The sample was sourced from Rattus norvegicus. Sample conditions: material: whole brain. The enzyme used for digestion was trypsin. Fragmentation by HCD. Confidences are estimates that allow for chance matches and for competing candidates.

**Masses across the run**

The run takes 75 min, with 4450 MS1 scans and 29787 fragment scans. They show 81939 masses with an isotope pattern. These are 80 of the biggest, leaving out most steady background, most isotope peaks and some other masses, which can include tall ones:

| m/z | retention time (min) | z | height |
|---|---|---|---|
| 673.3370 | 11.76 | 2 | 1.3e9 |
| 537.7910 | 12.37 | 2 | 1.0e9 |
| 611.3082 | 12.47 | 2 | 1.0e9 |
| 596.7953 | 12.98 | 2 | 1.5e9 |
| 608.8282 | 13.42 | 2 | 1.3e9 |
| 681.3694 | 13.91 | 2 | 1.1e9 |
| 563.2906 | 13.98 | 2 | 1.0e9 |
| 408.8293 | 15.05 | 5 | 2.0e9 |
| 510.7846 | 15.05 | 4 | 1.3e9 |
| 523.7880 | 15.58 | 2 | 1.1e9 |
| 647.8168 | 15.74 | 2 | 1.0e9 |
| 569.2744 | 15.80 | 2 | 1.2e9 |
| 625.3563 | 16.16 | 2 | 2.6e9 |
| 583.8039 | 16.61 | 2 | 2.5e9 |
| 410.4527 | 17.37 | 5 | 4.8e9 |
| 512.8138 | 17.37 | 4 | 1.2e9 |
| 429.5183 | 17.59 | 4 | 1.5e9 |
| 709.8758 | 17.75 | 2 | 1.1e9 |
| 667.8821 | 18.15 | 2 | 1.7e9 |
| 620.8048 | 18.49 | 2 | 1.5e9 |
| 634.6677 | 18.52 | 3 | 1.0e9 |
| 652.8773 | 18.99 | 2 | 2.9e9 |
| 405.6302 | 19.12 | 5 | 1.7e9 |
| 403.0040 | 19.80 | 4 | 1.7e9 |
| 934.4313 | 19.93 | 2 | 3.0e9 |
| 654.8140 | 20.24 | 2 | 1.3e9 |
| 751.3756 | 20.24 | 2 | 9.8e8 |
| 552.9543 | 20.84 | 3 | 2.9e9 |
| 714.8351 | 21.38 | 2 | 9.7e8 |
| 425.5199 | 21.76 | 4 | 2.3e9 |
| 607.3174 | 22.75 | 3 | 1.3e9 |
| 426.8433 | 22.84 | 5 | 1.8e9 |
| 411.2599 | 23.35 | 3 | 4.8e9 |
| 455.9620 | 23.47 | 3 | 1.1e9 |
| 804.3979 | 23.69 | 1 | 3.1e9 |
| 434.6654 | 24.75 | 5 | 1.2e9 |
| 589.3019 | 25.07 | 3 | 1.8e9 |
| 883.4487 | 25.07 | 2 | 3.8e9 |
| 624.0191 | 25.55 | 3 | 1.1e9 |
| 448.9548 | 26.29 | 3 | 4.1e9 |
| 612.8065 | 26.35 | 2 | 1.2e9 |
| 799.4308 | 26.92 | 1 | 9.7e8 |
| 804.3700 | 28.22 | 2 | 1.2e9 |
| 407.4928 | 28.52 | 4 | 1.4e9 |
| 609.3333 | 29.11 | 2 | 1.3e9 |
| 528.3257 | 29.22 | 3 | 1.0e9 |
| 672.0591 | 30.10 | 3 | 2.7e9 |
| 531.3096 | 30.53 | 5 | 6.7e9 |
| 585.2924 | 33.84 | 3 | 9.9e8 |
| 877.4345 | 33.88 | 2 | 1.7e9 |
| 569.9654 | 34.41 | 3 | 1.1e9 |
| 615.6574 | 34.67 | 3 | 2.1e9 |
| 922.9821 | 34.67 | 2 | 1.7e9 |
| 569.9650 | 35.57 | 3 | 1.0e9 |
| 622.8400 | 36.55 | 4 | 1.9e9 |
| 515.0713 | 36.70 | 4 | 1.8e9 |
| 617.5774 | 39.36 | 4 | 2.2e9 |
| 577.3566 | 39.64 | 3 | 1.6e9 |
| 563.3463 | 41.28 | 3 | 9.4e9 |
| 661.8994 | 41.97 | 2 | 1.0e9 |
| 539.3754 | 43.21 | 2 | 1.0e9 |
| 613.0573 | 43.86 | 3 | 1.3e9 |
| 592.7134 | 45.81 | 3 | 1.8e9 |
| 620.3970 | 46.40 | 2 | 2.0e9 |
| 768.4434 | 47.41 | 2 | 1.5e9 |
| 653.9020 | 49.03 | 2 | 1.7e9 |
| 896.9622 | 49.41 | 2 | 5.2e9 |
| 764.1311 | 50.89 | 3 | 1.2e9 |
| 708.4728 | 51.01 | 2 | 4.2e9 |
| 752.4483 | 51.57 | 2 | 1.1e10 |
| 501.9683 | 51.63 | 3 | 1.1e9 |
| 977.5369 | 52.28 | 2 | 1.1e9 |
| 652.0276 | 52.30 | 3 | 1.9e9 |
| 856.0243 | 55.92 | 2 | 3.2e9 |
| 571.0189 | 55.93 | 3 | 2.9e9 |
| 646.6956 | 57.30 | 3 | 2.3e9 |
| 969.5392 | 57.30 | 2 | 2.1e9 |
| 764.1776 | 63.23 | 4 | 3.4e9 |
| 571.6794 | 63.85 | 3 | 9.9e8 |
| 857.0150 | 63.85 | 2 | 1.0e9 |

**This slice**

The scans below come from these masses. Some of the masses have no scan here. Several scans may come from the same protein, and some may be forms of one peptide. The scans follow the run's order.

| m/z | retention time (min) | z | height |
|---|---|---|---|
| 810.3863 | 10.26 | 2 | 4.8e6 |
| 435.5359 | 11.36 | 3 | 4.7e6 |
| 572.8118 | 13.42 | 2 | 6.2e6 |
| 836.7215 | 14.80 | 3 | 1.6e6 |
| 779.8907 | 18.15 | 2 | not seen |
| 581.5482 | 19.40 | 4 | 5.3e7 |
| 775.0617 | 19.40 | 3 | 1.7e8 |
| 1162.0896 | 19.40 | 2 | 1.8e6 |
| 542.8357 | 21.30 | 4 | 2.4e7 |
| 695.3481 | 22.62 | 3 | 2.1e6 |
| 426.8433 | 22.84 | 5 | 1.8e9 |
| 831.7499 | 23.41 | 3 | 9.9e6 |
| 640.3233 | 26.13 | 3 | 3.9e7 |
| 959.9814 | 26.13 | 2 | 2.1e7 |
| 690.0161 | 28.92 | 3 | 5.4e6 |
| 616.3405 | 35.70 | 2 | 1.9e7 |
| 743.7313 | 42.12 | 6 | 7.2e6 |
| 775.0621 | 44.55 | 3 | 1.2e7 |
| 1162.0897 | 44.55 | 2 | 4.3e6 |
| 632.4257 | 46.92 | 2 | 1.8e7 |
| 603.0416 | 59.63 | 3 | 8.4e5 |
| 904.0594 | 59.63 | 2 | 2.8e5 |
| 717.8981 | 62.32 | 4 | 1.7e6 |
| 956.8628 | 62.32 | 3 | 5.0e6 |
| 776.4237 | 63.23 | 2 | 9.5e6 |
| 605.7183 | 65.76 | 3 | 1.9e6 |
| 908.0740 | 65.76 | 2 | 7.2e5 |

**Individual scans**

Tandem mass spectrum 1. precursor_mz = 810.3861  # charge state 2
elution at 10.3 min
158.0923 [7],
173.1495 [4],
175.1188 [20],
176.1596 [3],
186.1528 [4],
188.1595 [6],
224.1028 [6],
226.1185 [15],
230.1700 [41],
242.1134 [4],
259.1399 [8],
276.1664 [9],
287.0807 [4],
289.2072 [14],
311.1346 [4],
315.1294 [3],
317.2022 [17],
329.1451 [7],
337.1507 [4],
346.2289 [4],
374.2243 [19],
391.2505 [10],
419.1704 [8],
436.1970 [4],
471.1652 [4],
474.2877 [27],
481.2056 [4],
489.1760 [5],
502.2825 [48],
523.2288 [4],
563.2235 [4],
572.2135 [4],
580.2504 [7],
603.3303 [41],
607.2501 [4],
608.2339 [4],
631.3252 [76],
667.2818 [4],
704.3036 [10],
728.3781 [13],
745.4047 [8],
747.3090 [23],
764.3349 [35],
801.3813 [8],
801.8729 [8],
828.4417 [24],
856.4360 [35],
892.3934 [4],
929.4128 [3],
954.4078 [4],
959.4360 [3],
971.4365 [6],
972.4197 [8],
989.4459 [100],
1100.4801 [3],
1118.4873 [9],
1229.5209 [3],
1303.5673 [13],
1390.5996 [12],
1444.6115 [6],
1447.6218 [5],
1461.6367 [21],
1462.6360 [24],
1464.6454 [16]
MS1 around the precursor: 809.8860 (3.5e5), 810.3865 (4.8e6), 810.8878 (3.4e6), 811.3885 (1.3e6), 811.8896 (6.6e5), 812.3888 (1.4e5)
Peptide: [+229.1629]-SGQEPQPSGSC[+57.0215]TR (prob. 99%)
Source protein: Voltage-dependent T-type calcium channel subunit alpha-1G (Cacna1g, O54898)
What each peak is: {"158.0923": "y1-NH3+", "175.1188": "y1+", "224.1028": "internal PSG-H2O", "226.1185": "internal PQ", "230.1700": "whole tag", "242.1134": "internal PSG", "259.1399": "y2-NH3+", "276.1664": "y2+", "289.2072": "a1+", "315.1294": "internal GQE", "317.2022": "b1+", "329.1451": "internal PSGS", "346.2289": "a2+", "374.2243": "b2+", "419.1704": "y3-NH3+", "436.1970": "y3+", "474.2877": "a3+", "489.1760": "internal PSGSC[+57.0215]", "502.2825": "b3+", "523.2288": "y4+", "563.2235": "y5-NH3+", "580.2504": "y5+", "603.3303": "a4+", "631.3252": "b4+", "667.2818": "y6+", "728.3781": "b5+", "747.3090": "y7-NH3+", "764.3349": "y7+", "801.3813": "prec-H2O++", "801.8729": "prec-NH3++", "828.4417": "a6+", "856.4360": "b6+", "892.3934": "y8+", "971.4365": "y9-H2O+", "972.4197": "y9-NH3+", "989.4459": "y9+", "1100.4801": "y10-H2O+", "1118.4873": "y10+", "1229.5209": "y11-NH3+", "1303.5673": "y12+"}

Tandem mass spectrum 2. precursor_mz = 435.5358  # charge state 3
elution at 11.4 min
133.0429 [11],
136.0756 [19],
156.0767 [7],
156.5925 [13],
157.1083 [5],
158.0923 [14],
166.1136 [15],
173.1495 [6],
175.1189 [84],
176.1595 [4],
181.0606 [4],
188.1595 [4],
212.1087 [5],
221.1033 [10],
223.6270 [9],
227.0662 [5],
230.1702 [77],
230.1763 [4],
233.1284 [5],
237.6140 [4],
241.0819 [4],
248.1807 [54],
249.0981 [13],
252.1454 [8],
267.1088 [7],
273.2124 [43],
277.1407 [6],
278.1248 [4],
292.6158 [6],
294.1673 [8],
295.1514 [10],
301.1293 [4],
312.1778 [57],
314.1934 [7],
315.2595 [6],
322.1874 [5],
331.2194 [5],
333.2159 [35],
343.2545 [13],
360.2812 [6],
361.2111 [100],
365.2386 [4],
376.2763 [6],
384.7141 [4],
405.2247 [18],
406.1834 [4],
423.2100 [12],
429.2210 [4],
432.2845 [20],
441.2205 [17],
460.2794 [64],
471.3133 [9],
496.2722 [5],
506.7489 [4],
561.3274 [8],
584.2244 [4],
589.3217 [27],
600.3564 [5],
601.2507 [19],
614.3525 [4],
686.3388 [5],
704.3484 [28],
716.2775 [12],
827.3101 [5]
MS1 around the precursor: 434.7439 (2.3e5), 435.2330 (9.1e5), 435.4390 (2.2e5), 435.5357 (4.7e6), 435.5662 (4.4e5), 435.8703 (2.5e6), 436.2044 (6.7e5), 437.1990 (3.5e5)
Peptide: [+229.1629]-MVEDC[+57.0215]EHR (prob. 99%)
Source protein: Golgi apparatus protein 1 (Glg1, Q62638)
What each peak is: {"133.0429": "immonium C(cam)", "156.5925": "y2++", "157.1083": "y1-H2O+", "158.0923": "y1-NH3+", "175.1189": "y1+", "212.1087": "y3-H2O++", "230.1702": "whole tag", "249.0981": "internal EH-H2O", "267.1088": "internal EH", "292.6158": "y4-NH3++", "294.1673": "y2-H2O+", "295.1514": "y2-NH3+", "301.1293": "y4++", "312.1778": "y2+", "333.2159": "a1+", "361.2111": "b1+", "423.2100": "y3-H2O+", "432.2845": "a2+", "441.2205": "y3+", "460.2794": "b2+", "561.3274": "a3+", "584.2244": "y4-NH3+", "589.3217": "b3+", "601.2507": "y4+", "686.3388": "b4-H2O+", "704.3484": "b4+", "716.2775": "y5+", "827.3101": "y6-H2O+"}

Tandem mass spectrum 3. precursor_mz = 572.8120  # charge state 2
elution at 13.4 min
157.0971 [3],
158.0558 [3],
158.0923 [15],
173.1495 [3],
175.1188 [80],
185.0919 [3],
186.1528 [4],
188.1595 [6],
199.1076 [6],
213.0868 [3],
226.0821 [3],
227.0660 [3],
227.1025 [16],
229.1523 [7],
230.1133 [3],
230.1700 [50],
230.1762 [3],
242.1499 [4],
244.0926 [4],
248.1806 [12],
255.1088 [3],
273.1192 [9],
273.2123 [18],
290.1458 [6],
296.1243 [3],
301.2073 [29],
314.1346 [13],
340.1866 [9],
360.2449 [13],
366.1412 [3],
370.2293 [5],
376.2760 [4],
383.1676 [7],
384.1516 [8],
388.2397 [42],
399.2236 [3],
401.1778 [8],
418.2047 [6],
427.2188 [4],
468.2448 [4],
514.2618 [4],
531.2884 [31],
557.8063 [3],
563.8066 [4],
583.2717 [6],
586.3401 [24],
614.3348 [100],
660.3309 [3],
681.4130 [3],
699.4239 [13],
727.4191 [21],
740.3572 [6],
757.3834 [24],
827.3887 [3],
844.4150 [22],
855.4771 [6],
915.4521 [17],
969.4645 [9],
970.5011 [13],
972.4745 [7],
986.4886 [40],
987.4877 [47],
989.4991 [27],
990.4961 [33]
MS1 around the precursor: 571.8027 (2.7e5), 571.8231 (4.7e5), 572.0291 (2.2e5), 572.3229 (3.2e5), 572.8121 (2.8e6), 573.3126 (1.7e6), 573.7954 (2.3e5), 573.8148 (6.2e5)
Peptide: [+229.1629]-ASPEIQDR (prob. 99%)
Source protein: Voltage-dependent T-type calcium channel subunit alpha-1G (Cacna1g, O54898)
What each peak is: {"157.0971": "internal SP-CO", "158.0923": "y1-NH3+", "175.1188": "y1+", "185.0919": "internal SP", "199.1076": "internal PE-CO", "227.1025": "internal PE", "230.1700": "whole tag", "242.1499": "internal IQ", "244.0926": "internal QD", "273.1192": "y2-NH3+", "273.2123": "a1+", "290.1458": "y2+", "296.1243": "internal SPE-H2O", "301.2073": "b1+", "314.1346": "internal SPE", "340.1866": "internal PEI", "360.2449": "a2+", "370.2293": "b2-H2O+", "388.2397": "b2+", "401.1778": "y3-NH3+", "418.2047": "y3+", "427.2188": "internal SPEI", "468.2448": "internal PEIQ", "514.2618": "y4-NH3+", "531.2884": "y4+", "563.8066": "prec-H2O++", "583.2717": "internal PEIQD", "586.3401": "a4+", "614.3348": "b4+", "660.3309": "y5+", "699.4239": "a5+", "727.4191": "b5+", "740.3572": "y6-NH3+", "757.3834": "y6+", "827.3887": "y7-NH3+", "844.4150": "y7+", "855.4771": "b6+", "970.5011": "b7+"}

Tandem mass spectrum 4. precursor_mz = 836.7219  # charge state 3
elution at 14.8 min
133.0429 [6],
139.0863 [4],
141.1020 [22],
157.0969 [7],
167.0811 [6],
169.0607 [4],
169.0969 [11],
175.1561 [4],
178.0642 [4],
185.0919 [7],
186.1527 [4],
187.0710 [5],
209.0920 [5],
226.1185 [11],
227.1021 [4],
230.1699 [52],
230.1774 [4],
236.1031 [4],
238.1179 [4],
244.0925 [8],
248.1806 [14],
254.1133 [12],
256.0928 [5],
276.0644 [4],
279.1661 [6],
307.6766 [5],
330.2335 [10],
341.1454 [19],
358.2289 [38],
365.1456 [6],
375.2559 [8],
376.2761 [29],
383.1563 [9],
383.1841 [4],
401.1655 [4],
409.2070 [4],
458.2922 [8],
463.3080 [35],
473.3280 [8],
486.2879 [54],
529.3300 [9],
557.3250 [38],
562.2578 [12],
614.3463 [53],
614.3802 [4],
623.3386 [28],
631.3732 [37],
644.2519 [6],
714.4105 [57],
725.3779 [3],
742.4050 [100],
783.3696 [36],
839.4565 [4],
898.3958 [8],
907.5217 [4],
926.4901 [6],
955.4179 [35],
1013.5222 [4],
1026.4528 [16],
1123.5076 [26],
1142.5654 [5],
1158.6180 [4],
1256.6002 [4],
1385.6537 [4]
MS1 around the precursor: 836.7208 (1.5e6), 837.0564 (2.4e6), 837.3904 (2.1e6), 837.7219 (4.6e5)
Peptide: [+229.1629]-QQAGQPSSEGGEPAGDC[+57.0215]C[+57.0215]SK[+229.1629] (prob. 99%)
Source protein: Protein phosphatase 1, regulatory subunit 3G (Ppp1r3g, A0ABK0LMU7)
What each peak is: {"133.0429": "immonium C(cam)", "141.1020": "internal PA-CO", "157.0969": "internal PS-CO", "167.0811": "internal PS-H2O", "169.0607": "internal EG-H2O", "169.0969": "internal PA", "185.0919": "internal PS", "187.0710": "internal EG", "209.0920": "internal EP-H2O", "226.1185": "internal QP", "227.1021": "internal EP", "230.1699": "whole tag", "244.0925": "internal EGG", "276.0644": "internal DC[+57.0215]", "330.2335": "a1+", "341.1454": "internal GGEP", "358.2289": "b1+", "376.2761": "y1+", "383.1841": "y4-H2O++", "401.1655": "internal PSSE", "458.2922": "a2+", "463.3080": "y2+", "486.2879": "b2+", "529.3300": "a3+", "557.3250": "b3+", "562.2578": "y8++", "614.3463": "b4+", "623.3386": "y3+", "714.4105": "a5+", "725.3779": "b5-NH3+", "742.4050": "b5+", "783.3696": "y4+", "839.4565": "b6+", "898.3958": "y5+", "926.4901": "b7+", "955.4179": "y6+", "1013.5222": "b8+", "1026.4528": "y7+", "1123.5076": "y8+", "1142.5654": "b9+", "1256.6002": "b11+", "1385.6537": "b12+"}

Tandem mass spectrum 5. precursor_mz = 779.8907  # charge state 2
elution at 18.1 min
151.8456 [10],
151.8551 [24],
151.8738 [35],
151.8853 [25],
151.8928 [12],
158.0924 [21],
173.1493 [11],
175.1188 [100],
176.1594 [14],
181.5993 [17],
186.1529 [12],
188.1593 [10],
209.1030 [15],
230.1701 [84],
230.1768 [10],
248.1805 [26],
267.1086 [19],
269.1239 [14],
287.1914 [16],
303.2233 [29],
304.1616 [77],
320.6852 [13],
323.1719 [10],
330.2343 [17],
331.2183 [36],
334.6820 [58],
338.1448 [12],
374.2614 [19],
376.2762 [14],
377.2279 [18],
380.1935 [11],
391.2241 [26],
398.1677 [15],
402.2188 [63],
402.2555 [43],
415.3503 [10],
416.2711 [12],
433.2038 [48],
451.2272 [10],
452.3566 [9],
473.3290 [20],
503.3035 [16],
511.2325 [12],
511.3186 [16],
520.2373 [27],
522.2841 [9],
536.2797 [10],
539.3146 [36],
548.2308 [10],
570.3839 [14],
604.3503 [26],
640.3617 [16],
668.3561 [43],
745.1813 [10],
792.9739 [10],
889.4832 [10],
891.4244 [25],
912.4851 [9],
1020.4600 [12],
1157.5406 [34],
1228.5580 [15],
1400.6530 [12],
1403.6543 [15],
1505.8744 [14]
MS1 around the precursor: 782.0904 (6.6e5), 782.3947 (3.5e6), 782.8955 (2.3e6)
Peptide: [+229.1629]-TAHEIMVDEER (prob. 99%)
Source protein: Large ribosomal subunit protein uL1m (Mrpl1, D3ZFE9)
What each peak is: {"158.0924": "y1-NH3+", "175.1188": "y1+", "209.1030": "internal AH", "230.1701": "whole tag", "267.1086": "internal HE", "303.2233": "a1+", "304.1616": "y2+", "331.2183": "b1+", "338.1448": "internal AHE", "374.2614": "a2+", "380.1935": "internal HEI", "391.2241": "b5++", "402.2555": "b2+", "433.2038": "y3+", "451.2272": "internal AHEI", "511.2325": "internal HEIM", "511.3186": "a3+", "539.3146": "b3+", "548.2308": "y4+", "640.3617": "a4+", "668.3561": "b4+", "891.4244": "y7+", "912.4851": "b6+", "1020.4600": "y8+", "1228.5580": "y10+"}

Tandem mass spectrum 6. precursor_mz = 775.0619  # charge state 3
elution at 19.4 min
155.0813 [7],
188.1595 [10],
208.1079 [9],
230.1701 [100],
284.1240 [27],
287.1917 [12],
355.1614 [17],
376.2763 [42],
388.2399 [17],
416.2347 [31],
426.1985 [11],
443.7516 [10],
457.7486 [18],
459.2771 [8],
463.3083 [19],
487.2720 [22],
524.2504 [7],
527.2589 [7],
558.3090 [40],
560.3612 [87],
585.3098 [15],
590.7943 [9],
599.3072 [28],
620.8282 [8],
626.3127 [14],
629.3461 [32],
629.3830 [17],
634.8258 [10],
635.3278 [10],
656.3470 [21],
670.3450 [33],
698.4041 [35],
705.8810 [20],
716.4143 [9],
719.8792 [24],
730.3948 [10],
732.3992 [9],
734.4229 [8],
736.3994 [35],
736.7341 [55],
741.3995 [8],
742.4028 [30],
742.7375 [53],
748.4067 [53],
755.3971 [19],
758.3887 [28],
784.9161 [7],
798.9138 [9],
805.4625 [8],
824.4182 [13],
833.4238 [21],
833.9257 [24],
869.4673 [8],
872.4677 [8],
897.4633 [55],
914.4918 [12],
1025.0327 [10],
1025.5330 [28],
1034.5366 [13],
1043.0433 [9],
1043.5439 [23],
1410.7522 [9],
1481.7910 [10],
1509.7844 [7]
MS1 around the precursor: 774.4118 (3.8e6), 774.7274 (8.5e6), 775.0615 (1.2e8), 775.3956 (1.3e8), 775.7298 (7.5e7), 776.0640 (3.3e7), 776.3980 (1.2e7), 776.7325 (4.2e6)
Peptide: [+229.1629]-NDDVDPVAASAEYELEK[+229.1629] (prob. 90%)
Source protein: Neurabin-1 (Ppp1r9a, O35867)
What each peak is: {"230.1701": "whole tag", "376.2763": "y1+", "590.7943": "y8-NH3++", "599.3072": "y8++", "626.3127": "y9-NH3++", "634.8258": "y9++", "635.3278": "y9++ 13C", "670.3450": "y10++", "719.8792": "y11++"}

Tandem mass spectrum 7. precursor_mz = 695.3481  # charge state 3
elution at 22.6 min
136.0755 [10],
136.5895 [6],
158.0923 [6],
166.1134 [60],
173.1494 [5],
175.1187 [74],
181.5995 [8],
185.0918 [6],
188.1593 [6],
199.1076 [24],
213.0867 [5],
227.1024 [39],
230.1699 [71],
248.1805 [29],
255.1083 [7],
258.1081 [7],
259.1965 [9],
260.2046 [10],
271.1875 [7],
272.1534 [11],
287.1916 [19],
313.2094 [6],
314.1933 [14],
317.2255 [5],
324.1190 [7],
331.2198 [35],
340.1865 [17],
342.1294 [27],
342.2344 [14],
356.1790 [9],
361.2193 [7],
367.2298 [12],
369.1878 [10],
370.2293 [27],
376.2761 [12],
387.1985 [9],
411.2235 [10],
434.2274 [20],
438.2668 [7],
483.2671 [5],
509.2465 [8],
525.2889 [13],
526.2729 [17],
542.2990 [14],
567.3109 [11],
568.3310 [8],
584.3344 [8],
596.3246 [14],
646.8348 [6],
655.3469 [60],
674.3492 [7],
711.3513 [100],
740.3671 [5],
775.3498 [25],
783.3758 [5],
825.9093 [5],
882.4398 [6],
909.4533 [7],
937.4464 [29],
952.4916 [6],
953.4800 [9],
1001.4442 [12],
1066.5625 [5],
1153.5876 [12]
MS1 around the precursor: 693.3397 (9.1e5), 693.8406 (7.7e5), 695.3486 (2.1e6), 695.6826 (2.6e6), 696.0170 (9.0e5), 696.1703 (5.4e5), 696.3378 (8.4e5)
Peptide: [+229.1629]-GM[+15.9949]PEDPELAVQEPDRR (prob. 90%)
Source protein: Solute carrier family 25 member 44 (Slc25a44, A6J675)
What each peak is: {"158.0923": "y1-NH3+", "166.1134": "y2++", "175.1187": "y1+", "185.0918": "internal DP-CO", "199.1076": "internal PE-CO", "213.0867": "internal DP", "227.1024": "internal PE", "230.1699": "whole tag", "258.1081": "internal QE", "259.1965": "a1+", "272.1534": "y4++", "287.1916": "b1+", "313.2094": "y2-H2O+", "314.1933": "y2-NH3+", "324.1190": "internal PED-H2O", "331.2198": "y2+", "340.1865": "internal PEL", "342.1294": "internal PED", "369.1878": "internal PDR", "370.2293": "b2-CH4SO+", "411.2235": "internal PELA", "434.2274": "b2+", "525.2889": "y4-H2O+", "526.2729": "y4-NH3+", "542.2990": "y9++", "596.3246": "b4-CH4SO+", "646.8348": "y11-NH3++", "655.3469": "y11++", "711.3513": "b5-CH4SO+", "775.3498": "b5+", "783.3758": "y6-NH3+", "825.9093": "y14++", "882.4398": "y7-NH3+", "937.4464": "b7-CH4SO+", "952.4916": "y8-H2O+", "953.4800": "y8-NH3+", "1001.4442": "b7+", "1066.5625": "y9-NH3+"}

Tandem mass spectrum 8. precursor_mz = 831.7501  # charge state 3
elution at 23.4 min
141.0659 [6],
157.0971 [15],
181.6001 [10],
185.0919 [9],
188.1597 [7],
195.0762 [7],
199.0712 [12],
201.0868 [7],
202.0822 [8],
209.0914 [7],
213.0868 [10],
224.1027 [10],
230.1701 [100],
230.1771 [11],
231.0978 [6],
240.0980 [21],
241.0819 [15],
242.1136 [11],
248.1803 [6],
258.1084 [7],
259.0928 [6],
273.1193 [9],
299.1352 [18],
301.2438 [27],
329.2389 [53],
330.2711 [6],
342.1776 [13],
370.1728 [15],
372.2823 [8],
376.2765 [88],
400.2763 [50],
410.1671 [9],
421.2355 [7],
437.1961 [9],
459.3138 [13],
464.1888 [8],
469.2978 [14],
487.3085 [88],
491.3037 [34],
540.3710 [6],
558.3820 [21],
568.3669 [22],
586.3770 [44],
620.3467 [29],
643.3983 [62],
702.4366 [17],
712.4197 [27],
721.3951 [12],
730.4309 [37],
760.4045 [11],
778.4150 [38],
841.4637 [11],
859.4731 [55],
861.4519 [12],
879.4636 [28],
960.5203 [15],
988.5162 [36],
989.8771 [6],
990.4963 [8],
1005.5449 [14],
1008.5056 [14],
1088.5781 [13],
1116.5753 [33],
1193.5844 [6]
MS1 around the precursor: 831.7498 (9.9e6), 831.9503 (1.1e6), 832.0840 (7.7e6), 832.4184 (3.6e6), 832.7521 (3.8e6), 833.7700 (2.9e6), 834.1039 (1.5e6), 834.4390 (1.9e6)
Peptide: [+229.1629]-VASVGSEEQPSGGAETGTEDK[+229.1629] (prob. 99%)
Source protein: Mitochondrial poly(A) polymerase (Mtpap, D3ZPN5)
What each peak is: {"157.0971": "internal VG", "185.0919": "internal PS", "201.0868": "internal AE", "202.0822": "internal SGG", "213.0868": "internal ET-H2O", "224.1027": "internal PSG-H2O", "230.1701": "whole tag", "231.0978": "internal ET", "240.0980": "internal EQ-H2O", "241.0819": "internal EE-H2O", "242.1136": "internal PSG", "258.1084": "internal EQ", "259.0928": "internal EE", "273.1193": "internal SGGA", "299.1352": "internal PSGG", "301.2438": "a1+", "329.2389": "b1+", "370.1728": "internal QPSG", "372.2823": "a2+", "376.2765": "y1+", "400.2763": "b2+", "459.3138": "a3+", "469.2978": "b3-H2O+", "487.3085": "b3+", "491.3037": "y2+", "558.3820": "a4+", "568.3669": "b4-H2O+", "586.3770": "b4+", "620.3467": "y3+", "643.3983": "b5+", "702.4366": "a6+", "712.4197": "b6-H2O+", "721.3951": "y4+", "730.4309": "b6+", "760.4045": "y5-H2O+", "778.4150": "y5+", "841.4637": "b7-H2O+", "859.4731": "b7+", "861.4519": "y6-H2O+", "879.4636": "y6+", "960.5203": "a8+", "988.5162": "b8+", "990.4963": "y7-H2O+", "1008.5056": "y7+", "1088.5781": "a9+", "1116.5753": "b9+", "1193.5844": "y10+"}

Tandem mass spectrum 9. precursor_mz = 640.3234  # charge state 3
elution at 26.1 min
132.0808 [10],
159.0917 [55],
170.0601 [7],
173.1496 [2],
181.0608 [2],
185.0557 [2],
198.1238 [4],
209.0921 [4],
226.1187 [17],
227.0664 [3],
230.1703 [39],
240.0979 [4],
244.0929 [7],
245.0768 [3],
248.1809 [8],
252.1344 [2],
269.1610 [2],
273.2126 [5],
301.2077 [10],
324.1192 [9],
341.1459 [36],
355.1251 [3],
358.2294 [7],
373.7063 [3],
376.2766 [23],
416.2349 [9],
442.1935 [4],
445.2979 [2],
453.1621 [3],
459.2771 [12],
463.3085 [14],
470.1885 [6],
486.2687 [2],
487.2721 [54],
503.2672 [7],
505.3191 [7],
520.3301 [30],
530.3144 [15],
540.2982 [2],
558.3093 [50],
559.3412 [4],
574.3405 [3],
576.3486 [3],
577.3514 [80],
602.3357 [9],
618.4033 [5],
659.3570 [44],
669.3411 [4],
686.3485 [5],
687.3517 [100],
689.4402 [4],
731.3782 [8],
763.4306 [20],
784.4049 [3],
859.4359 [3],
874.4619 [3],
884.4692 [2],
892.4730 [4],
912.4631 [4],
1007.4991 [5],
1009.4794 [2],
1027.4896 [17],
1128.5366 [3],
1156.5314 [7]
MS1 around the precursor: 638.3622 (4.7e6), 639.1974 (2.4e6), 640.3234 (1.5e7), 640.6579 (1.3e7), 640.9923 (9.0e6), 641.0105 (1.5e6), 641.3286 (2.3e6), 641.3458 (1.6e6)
Peptide: [+229.1629]-AGEAEPQDEWGGSK[+229.1629] (prob. 99%)
Source protein: Neurabin-1 (Ppp1r9a, O35867)
What each peak is: {"159.0917": "immonium W", "198.1238": "internal PQ-CO", "226.1187": "internal PQ", "227.0664": "internal DE-H2O", "230.1703": "whole tag", "244.0929": "internal QD", "245.0768": "internal DE", "273.2126": "a1+", "301.2077": "b1+", "341.1459": "internal PQD", "358.2294": "b2+", "373.7063": "y5-NH3++", "376.2766": "y1+", "445.2979": "y2-H2O+", "459.2771": "a3+", "463.3085": "y2+", "470.1885": "internal EPQD", "487.2721": "b3+", "520.3301": "y3+", "530.3144": "a4+", "540.2982": "b4-H2O+", "558.3093": "b4+", "559.3412": "y4-H2O+", "577.3514": "y4+", "659.3570": "a5+", "669.3411": "b5-H2O+", "687.3517": "b5+", "763.4306": "y5+", "784.4049": "b6+", "874.4619": "y6-H2O+", "884.4692": "a7+", "892.4730": "y6+", "912.4631": "b7+", "1007.4991": "y7+", "1009.4794": "b8-H2O+", "1027.4896": "b8+", "1128.5366": "a9+", "1156.5314": "b9+"}
Likely also present: [+229.1629]-ADSVEQQDGAALEK[+229.1629], 3+, precursor 640.34. Ions: b2+ 416.2349, b3+ 503.2672, y2+ 505.3191, b4+ 602.3357, y3+ 618.4033, y4+ 689.4402, b5+ 731.3782, b6+ 859.4359

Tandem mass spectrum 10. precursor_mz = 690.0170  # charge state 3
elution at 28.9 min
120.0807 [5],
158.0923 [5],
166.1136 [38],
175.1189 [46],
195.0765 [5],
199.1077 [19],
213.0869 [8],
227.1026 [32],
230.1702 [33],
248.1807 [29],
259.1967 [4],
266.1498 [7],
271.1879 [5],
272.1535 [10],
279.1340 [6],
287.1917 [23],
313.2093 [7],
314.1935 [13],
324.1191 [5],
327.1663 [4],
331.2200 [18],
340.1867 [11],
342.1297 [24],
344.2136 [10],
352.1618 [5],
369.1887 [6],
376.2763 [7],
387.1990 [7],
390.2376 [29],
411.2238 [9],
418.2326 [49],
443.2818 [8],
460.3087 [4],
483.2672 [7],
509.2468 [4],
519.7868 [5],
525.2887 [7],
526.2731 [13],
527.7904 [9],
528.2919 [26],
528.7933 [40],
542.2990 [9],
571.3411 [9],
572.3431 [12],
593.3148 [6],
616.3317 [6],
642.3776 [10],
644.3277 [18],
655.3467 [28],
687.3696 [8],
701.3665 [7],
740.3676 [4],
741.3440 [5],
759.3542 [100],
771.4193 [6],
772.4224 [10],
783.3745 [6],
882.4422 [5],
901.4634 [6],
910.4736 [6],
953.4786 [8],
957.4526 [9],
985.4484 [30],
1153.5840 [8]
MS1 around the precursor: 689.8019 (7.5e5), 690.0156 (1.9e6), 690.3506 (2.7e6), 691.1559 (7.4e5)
Against scan 7, the neutral mass is about 15.99 Da lighter. Recurring here: that scan's b1+, y1+, y2+, y2++, y4++, y9++ and y11++. Moved by the same mass: scan 7's b2+ to 418.2326, b5+ to 759.3542, b7+ to 985.4484.
Peptide: [+229.1629]-GMPEDPELAVQEPDRR (prob. 99%)
Source protein: Solute carrier family 25 member 44 (Slc25a44, A6J675)
What each peak is: {"158.0923": "y1-NH3+", "166.1136": "y2++", "175.1189": "y1+", "199.1077": "internal PE-CO", "213.0869": "internal DP", "227.1026": "internal PE", "230.1702": "whole tag", "259.1967": "a1+", "272.1535": "y4++", "287.1917": "b1+", "313.2093": "y2-H2O+", "314.1935": "y2-NH3+", "324.1191": "internal PED-H2O", "331.2200": "y2+", "340.1867": "internal PEL", "342.1297": "internal PED", "369.1887": "internal PDR", "390.2376": "a2+", "411.2238": "internal PELA", "418.2326": "b2+", "525.2887": "y4-H2O+", "526.2731": "y4-NH3+", "542.2990": "y9++", "616.3317": "a4+", "644.3277": "b4+", "655.3467": "y11++", "741.3440": "b5-H2O+", "759.3542": "b5+", "783.3745": "y6-NH3+", "882.4422": "y7-NH3+", "953.4786": "y8-NH3+", "957.4526": "a7+", "985.4484": "b7+"}

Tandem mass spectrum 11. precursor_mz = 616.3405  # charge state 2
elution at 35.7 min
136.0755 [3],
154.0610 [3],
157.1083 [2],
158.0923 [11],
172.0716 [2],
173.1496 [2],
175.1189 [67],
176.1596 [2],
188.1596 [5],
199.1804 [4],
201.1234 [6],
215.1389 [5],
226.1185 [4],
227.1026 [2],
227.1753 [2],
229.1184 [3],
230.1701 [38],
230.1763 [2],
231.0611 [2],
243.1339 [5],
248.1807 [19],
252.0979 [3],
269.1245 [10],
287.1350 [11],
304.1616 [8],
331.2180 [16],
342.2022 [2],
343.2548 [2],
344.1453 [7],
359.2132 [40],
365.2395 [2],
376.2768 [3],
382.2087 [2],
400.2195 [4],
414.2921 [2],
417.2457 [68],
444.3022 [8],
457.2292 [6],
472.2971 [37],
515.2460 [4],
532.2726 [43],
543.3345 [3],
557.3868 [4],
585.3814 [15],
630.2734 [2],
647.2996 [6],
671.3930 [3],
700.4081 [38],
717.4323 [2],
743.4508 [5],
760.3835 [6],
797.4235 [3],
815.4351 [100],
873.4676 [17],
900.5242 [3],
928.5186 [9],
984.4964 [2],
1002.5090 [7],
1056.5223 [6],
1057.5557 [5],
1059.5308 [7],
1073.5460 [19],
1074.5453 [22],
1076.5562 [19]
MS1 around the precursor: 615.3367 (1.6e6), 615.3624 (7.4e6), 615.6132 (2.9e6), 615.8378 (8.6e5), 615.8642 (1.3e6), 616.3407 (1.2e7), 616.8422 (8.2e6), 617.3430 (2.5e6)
Peptide: [+229.1629]-ELIDDIER (prob. 99%)
Source protein: Cytohesin-3 (Cyth3, P97696)
What each peak is: {"157.1083": "y1-H2O+", "158.0923": "y1-NH3+", "175.1189": "y1+", "199.1804": "internal LI-CO", "201.1234": "internal ID-CO", "215.1389": "internal IE-CO", "227.1753": "internal LI", "229.1184": "internal ID", "230.1701": "whole tag", "231.0611": "internal DD", "243.1339": "internal IE", "287.1350": "y2-NH3+", "304.1616": "y2+", "331.2180": "a1+", "342.2022": "internal LID", "344.1453": "internal IDD", "359.2132": "b1+", "400.2195": "y3-NH3+", "417.2457": "y3+", "444.3022": "a2+", "457.2292": "internal LIDD", "472.2971": "b2+", "515.2460": "y4-NH3+", "532.2726": "y4+", "557.3868": "a3+", "585.3814": "b3+", "630.2734": "y5-NH3+", "647.2996": "y5+", "700.4081": "b4+", "760.3835": "y6+", "797.4235": "b5-H2O+", "815.4351": "b5+", "873.4676": "y7+", "900.5242": "a6+", "928.5186": "b6+", "1057.5557": "b7+"}

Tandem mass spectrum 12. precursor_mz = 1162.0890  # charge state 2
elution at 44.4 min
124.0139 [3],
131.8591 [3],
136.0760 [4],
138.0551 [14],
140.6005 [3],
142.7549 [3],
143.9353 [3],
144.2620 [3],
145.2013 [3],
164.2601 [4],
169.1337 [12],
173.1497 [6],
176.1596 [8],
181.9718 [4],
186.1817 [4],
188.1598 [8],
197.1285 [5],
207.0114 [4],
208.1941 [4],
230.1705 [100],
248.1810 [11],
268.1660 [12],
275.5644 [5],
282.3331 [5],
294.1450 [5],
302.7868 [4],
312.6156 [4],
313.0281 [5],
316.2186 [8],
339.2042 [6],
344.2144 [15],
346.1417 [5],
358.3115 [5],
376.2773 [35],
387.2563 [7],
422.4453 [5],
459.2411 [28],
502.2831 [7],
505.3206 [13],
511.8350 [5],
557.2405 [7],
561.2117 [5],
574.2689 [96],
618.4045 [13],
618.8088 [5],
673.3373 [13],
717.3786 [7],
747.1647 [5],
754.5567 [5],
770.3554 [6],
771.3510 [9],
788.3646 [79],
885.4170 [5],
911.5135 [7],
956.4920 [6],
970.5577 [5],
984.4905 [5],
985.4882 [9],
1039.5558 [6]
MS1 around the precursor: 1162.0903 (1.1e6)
Peptide: [+229.1629]-NDDVDPVAASAEYELEK[+229.1629] (prob. 99%)
Source protein: Neurabin-1 (Ppp1r9a, O35867)
What each peak is: {"136.0760": "immonium Y", "169.1337": "internal PV-CO", "197.1285": "internal PV", "230.1705": "whole tag", "268.1660": "internal PVA", "316.2186": "a1+", "339.2042": "internal PVAA", "344.2144": "b1+", "376.2773": "y1+", "459.2411": "b2+", "505.3206": "y2+", "557.2405": "b3-NH3+", "574.2689": "b3+", "618.4045": "y3+", "673.3373": "b4+", "770.3554": "b5-H2O+", "788.3646": "b5+", "885.4170": "b6+", "956.4920": "a7+", "984.4905": "b7+", "1039.5558": "y6+"}

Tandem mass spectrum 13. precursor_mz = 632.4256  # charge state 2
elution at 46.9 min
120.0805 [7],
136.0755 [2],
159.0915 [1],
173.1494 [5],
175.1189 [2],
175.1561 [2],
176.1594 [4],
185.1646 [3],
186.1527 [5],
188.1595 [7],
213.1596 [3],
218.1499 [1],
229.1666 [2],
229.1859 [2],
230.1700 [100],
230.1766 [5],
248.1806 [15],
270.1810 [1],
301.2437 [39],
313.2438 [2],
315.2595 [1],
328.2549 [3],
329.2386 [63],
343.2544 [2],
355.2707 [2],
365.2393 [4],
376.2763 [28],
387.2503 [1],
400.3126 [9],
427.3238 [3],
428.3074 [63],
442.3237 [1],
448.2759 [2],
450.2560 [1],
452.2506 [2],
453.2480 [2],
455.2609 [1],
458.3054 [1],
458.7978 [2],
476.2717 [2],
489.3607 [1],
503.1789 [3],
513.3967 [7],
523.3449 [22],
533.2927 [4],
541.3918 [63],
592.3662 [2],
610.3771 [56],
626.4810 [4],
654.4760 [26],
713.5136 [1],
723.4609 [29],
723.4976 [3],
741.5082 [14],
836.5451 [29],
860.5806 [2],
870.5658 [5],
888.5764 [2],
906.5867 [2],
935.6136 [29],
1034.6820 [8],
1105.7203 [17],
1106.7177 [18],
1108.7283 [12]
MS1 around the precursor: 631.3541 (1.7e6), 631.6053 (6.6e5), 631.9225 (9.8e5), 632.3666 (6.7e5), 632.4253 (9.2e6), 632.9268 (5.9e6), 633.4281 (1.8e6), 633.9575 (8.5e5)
Peptide: [+229.1629]-VVLISFK[+229.1629] (prob. 99%)
Source protein: Ceramide-1-phosphate transfer protein (Cptp, Q5XIS2)
What each peak is: {"120.0805": "immonium F", "185.1646": "internal VL-CO", "213.1596": "internal VL", "230.1700": "whole tag", "301.2437": "a1+", "329.2386": "b1+", "376.2763": "y1+", "400.3126": "a2+", "428.3074": "b2+", "513.3967": "a3+", "523.3449": "y2+", "541.3918": "b3+", "592.3662": "y3-H2O+", "610.3771": "y3+", "626.4810": "a4+", "654.4760": "b4+", "713.5136": "a5+", "723.4609": "y4+", "723.4976": "b5-H2O+", "741.5082": "b5+", "836.5451": "y5+", "860.5806": "a6+", "870.5658": "b6-H2O+", "888.5764": "b6+", "935.6136": "y6+"}

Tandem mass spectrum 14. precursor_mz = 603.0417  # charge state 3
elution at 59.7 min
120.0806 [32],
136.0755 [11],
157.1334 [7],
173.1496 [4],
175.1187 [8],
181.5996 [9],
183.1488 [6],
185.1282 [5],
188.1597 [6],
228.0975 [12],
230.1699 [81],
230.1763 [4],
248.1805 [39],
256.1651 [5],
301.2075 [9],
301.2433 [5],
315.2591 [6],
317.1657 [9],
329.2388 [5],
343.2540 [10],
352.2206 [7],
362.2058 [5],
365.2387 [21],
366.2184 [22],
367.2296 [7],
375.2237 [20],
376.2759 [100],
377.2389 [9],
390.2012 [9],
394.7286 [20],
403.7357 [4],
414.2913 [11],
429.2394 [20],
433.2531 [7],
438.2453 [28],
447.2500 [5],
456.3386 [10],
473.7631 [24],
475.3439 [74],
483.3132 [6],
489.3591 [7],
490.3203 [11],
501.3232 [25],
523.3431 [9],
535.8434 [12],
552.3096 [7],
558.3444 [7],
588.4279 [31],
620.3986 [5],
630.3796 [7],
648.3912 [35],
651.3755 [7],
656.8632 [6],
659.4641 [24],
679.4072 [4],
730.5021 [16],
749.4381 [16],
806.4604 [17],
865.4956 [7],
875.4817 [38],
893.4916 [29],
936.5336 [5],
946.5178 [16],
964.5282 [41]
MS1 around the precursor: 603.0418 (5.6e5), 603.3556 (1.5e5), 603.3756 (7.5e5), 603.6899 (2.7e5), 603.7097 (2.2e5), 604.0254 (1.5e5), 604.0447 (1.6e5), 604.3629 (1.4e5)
Peptide: [+229.1629]-ALSFTGSALAALVK[+229.1629] (prob. 99%)
Source protein: E3 ubiquitin-protein ligase HERC2 (Herc2, A0A0G2JUC9)
What each peak is: {"120.0806": "immonium F", "157.1334": "internal AL-CO", "185.1282": "internal AL", "230.1699": "whole tag", "256.1651": "internal ALA", "301.2075": "b1+", "376.2759": "y1+", "414.2913": "b2+", "475.3439": "y2+", "483.3132": "b3-H2O+", "501.3232": "b3+", "588.4279": "y3+", "620.3986": "a4+", "630.3796": "b4-H2O+", "648.3912": "b4+", "659.4641": "y4+", "730.5021": "y5+", "749.4381": "b5+", "806.4604": "b6+", "865.4956": "a7+", "875.4817": "b7-H2O+", "893.4916": "b7+", "936.5336": "a8+", "946.5178": "b8-H2O+", "964.5282": "b8+"}

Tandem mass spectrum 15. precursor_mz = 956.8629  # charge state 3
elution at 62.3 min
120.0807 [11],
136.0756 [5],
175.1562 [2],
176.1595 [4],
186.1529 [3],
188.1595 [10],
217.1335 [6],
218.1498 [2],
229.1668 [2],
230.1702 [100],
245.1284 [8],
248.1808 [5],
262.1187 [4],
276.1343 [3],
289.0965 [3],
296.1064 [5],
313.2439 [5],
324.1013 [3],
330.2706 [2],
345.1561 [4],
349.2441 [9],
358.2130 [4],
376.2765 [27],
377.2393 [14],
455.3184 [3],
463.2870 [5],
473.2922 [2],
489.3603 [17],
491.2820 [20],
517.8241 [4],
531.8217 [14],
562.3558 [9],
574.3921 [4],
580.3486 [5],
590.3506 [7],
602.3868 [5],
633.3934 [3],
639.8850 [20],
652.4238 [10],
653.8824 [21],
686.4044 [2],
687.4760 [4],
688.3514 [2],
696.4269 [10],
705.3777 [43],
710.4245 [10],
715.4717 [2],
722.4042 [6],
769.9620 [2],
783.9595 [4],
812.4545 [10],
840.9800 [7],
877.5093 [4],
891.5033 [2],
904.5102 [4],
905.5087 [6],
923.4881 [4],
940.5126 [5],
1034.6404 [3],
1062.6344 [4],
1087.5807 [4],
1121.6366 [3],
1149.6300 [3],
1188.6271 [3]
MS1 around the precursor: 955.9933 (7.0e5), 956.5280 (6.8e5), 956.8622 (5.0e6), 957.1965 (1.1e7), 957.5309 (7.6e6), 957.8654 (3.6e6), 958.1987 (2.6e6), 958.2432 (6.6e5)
Peptide: [+229.1629]-FNVDK[+229.1629]PFIFNTFQC[+57.0215]YLK[+229.1629] (prob. 99%)
Source protein: Proline dehydrogenase (Prodh, F1MAR6)
What each peak is: {"120.0807": "immonium F", "136.0756": "immonium Y", "217.1335": "internal PF-CO", "230.1702": "whole tag", "245.1284": "internal PF", "262.1187": "internal FN", "276.1343": "internal FQ", "289.0965": "internal QC[+57.0215]", "296.1064": "internal C[+57.0215]Y-CO", "324.1013": "internal C[+57.0215]Y", "349.2441": "a1+", "358.2130": "internal PFI", "376.2765": "y1+", "377.2393": "b1+", "455.3184": "internal K[+229.1629]P", "463.2870": "a2+", "473.2922": "internal DK[+229.1629]", "489.3603": "y2+", "491.2820": "b2+", "531.8217": "b5++", "562.3558": "a3+", "580.3486": "b6++", "590.3506": "b3+", "602.3868": "internal K[+229.1629]PF", "652.4238": "y3+", "653.8824": "b7++", "686.4044": "internal NVDK[+229.1629]", "688.3514": "b4-NH3+", "705.3777": "b4+", "710.4245": "b8++", "715.4717": "internal K[+229.1629]PFI", "783.9595": "b9++", "812.4545": "y4+", "840.9800": "b10++", "891.5033": "b11++", "923.4881": "y5-NH3+", "940.5126": "y5+", "1034.6404": "a5+", "1062.6344": "b5+", "1087.5807": "y6+", "1188.6271": "y7+"}

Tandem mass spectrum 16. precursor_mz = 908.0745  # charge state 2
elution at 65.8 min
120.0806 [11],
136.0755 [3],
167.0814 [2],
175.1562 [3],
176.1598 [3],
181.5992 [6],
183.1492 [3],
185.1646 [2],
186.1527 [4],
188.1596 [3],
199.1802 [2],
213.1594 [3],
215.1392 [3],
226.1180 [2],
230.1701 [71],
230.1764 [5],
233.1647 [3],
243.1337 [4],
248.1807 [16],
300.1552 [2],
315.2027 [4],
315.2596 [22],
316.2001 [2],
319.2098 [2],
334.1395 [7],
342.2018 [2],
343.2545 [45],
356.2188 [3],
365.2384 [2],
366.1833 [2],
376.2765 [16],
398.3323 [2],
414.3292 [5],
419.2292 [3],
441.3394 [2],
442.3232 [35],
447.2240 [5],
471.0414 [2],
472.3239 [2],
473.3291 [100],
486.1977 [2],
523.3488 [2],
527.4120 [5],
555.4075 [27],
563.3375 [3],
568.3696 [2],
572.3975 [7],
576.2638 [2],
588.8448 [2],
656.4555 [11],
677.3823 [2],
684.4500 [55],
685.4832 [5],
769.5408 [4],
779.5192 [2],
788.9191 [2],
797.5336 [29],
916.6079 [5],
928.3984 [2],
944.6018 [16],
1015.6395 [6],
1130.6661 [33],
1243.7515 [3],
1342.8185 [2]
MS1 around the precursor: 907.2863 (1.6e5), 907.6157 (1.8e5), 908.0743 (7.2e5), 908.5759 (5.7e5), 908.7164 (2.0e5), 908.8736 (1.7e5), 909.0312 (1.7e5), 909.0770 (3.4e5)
Peptide: [+229.1629]-IVLELFADIVPK[+229.1629] (prob. 99%)
Source protein: Peptidyl-prolyl cis-trans isomerase D (Ppid, Q6DGG0)
What each peak is: {"120.0806": "immonium F", "185.1646": "internal VL-CO", "213.1594": "internal VL", "215.1392": "internal LE-CO", "230.1701": "whole tag", "243.1337": "internal LE", "300.1552": "internal ADI", "315.2596": "a1+", "334.1395": "internal FAD", "342.2018": "internal VLE", "343.2545": "b1+", "356.2188": "internal LEL", "376.2765": "y1+", "414.3292": "a2+", "442.3232": "b2+", "447.2240": "internal LFAD", "473.3291": "y2+", "527.4120": "a3+", "555.4075": "b3+", "572.3975": "y3+", "656.4555": "a4+", "684.4500": "b4+", "685.4832": "y4+", "769.5408": "a5+", "779.5192": "b5-H2O+", "797.5336": "b5+", "916.6079": "a6+", "944.6018": "b6+", "1015.6395": "b7+", "1130.6661": "b8+", "1243.7515": "b9+", "1342.8185": "b10+"}

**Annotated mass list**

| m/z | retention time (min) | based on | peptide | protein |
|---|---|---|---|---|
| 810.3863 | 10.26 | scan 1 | [+229.1629]-SGQEPQPSGSC[+57.0215]TR | Cacna1g |
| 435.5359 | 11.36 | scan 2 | [+229.1629]-MVEDC[+57.0215]EHR | Glg1 |
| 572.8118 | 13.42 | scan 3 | [+229.1629]-ASPEIQDR | Cacna1g |
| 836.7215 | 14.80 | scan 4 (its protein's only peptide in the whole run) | [+229.1629]-QQAGQPSSEGGEPAGDC[+57.0215]C[+57.0215]SK[+229.1629] | Ppp1r3g (rests on one peptide) |
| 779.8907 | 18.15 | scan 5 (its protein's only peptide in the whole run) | [+229.1629]-TAHEIMVDEER | Mrpl1 (rests on one peptide) |
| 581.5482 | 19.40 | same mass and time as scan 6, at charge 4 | [+229.1629]-NDDVDPVAASAEYELEK[+229.1629] | Ppp1r9a |
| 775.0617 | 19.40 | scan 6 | [+229.1629]-NDDVDPVAASAEYELEK[+229.1629] | Ppp1r9a |
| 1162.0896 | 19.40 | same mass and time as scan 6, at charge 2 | [+229.1629]-NDDVDPVAASAEYELEK[+229.1629] | Ppp1r9a |
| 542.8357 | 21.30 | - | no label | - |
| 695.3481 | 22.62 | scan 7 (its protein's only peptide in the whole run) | [+229.1629]-GM[+15.9949]PEDPELAVQEPDRR | Slc25a44 (rests on one peptide) |
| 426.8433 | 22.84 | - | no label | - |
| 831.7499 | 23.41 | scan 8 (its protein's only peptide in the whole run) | [+229.1629]-VASVGSEEQPSGGAETGTEDK[+229.1629] | Mtpap (rests on one peptide) |
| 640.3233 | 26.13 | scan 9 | [+229.1629]-AGEAEPQDEWGGSK[+229.1629] | Ppp1r9a |
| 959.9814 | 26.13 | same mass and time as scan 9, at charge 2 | [+229.1629]-AGEAEPQDEWGGSK[+229.1629] | Ppp1r9a |
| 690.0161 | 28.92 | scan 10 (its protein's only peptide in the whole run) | [+229.1629]-GMPEDPELAVQEPDRR | Slc25a44 (rests on one peptide) |
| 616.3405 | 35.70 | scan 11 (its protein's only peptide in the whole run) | [+229.1629]-ELIDDIER | Cyth3 (rests on one peptide) |
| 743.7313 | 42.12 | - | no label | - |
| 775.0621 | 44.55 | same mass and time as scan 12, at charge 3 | [+229.1629]-NDDVDPVAASAEYELEK[+229.1629] | Ppp1r9a |
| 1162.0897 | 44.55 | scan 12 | [+229.1629]-NDDVDPVAASAEYELEK[+229.1629] | Ppp1r9a |
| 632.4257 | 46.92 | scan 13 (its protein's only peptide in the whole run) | [+229.1629]-VVLISFK[+229.1629] | Cptp (rests on one peptide) |
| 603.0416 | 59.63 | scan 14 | [+229.1629]-ALSFTGSALAALVK[+229.1629] | Herc2 |
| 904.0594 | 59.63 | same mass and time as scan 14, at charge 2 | [+229.1629]-ALSFTGSALAALVK[+229.1629] | Herc2 |
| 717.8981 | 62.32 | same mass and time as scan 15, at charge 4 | [+229.1629]-FNVDK[+229.1629]PFIFNTFQC[+57.0215]YLK[+229.1629] | Prodh |
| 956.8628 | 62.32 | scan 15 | [+229.1629]-FNVDK[+229.1629]PFIFNTFQC[+57.0215]YLK[+229.1629] | Prodh |
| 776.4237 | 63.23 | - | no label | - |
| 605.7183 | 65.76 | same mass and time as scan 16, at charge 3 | [+229.1629]-IVLELFADIVPK[+229.1629] | Ppid |
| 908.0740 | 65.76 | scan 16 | [+229.1629]-IVLELFADIVPK[+229.1629] | Ppid |

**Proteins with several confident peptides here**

- Scans 1 and 3: 2 peptides of Voltage-dependent T-type calcium channel subunit alpha-1G (Cacna1g, O54898). These scans cover residues 472-484 and 517-524 of its 2254 residues.
- Scans 6, 9 and 12: 2 peptides of Neurabin-1 (Ppp1r9a, O35867). These scans cover residues 166-179 and 480-496 of its 1095 residues.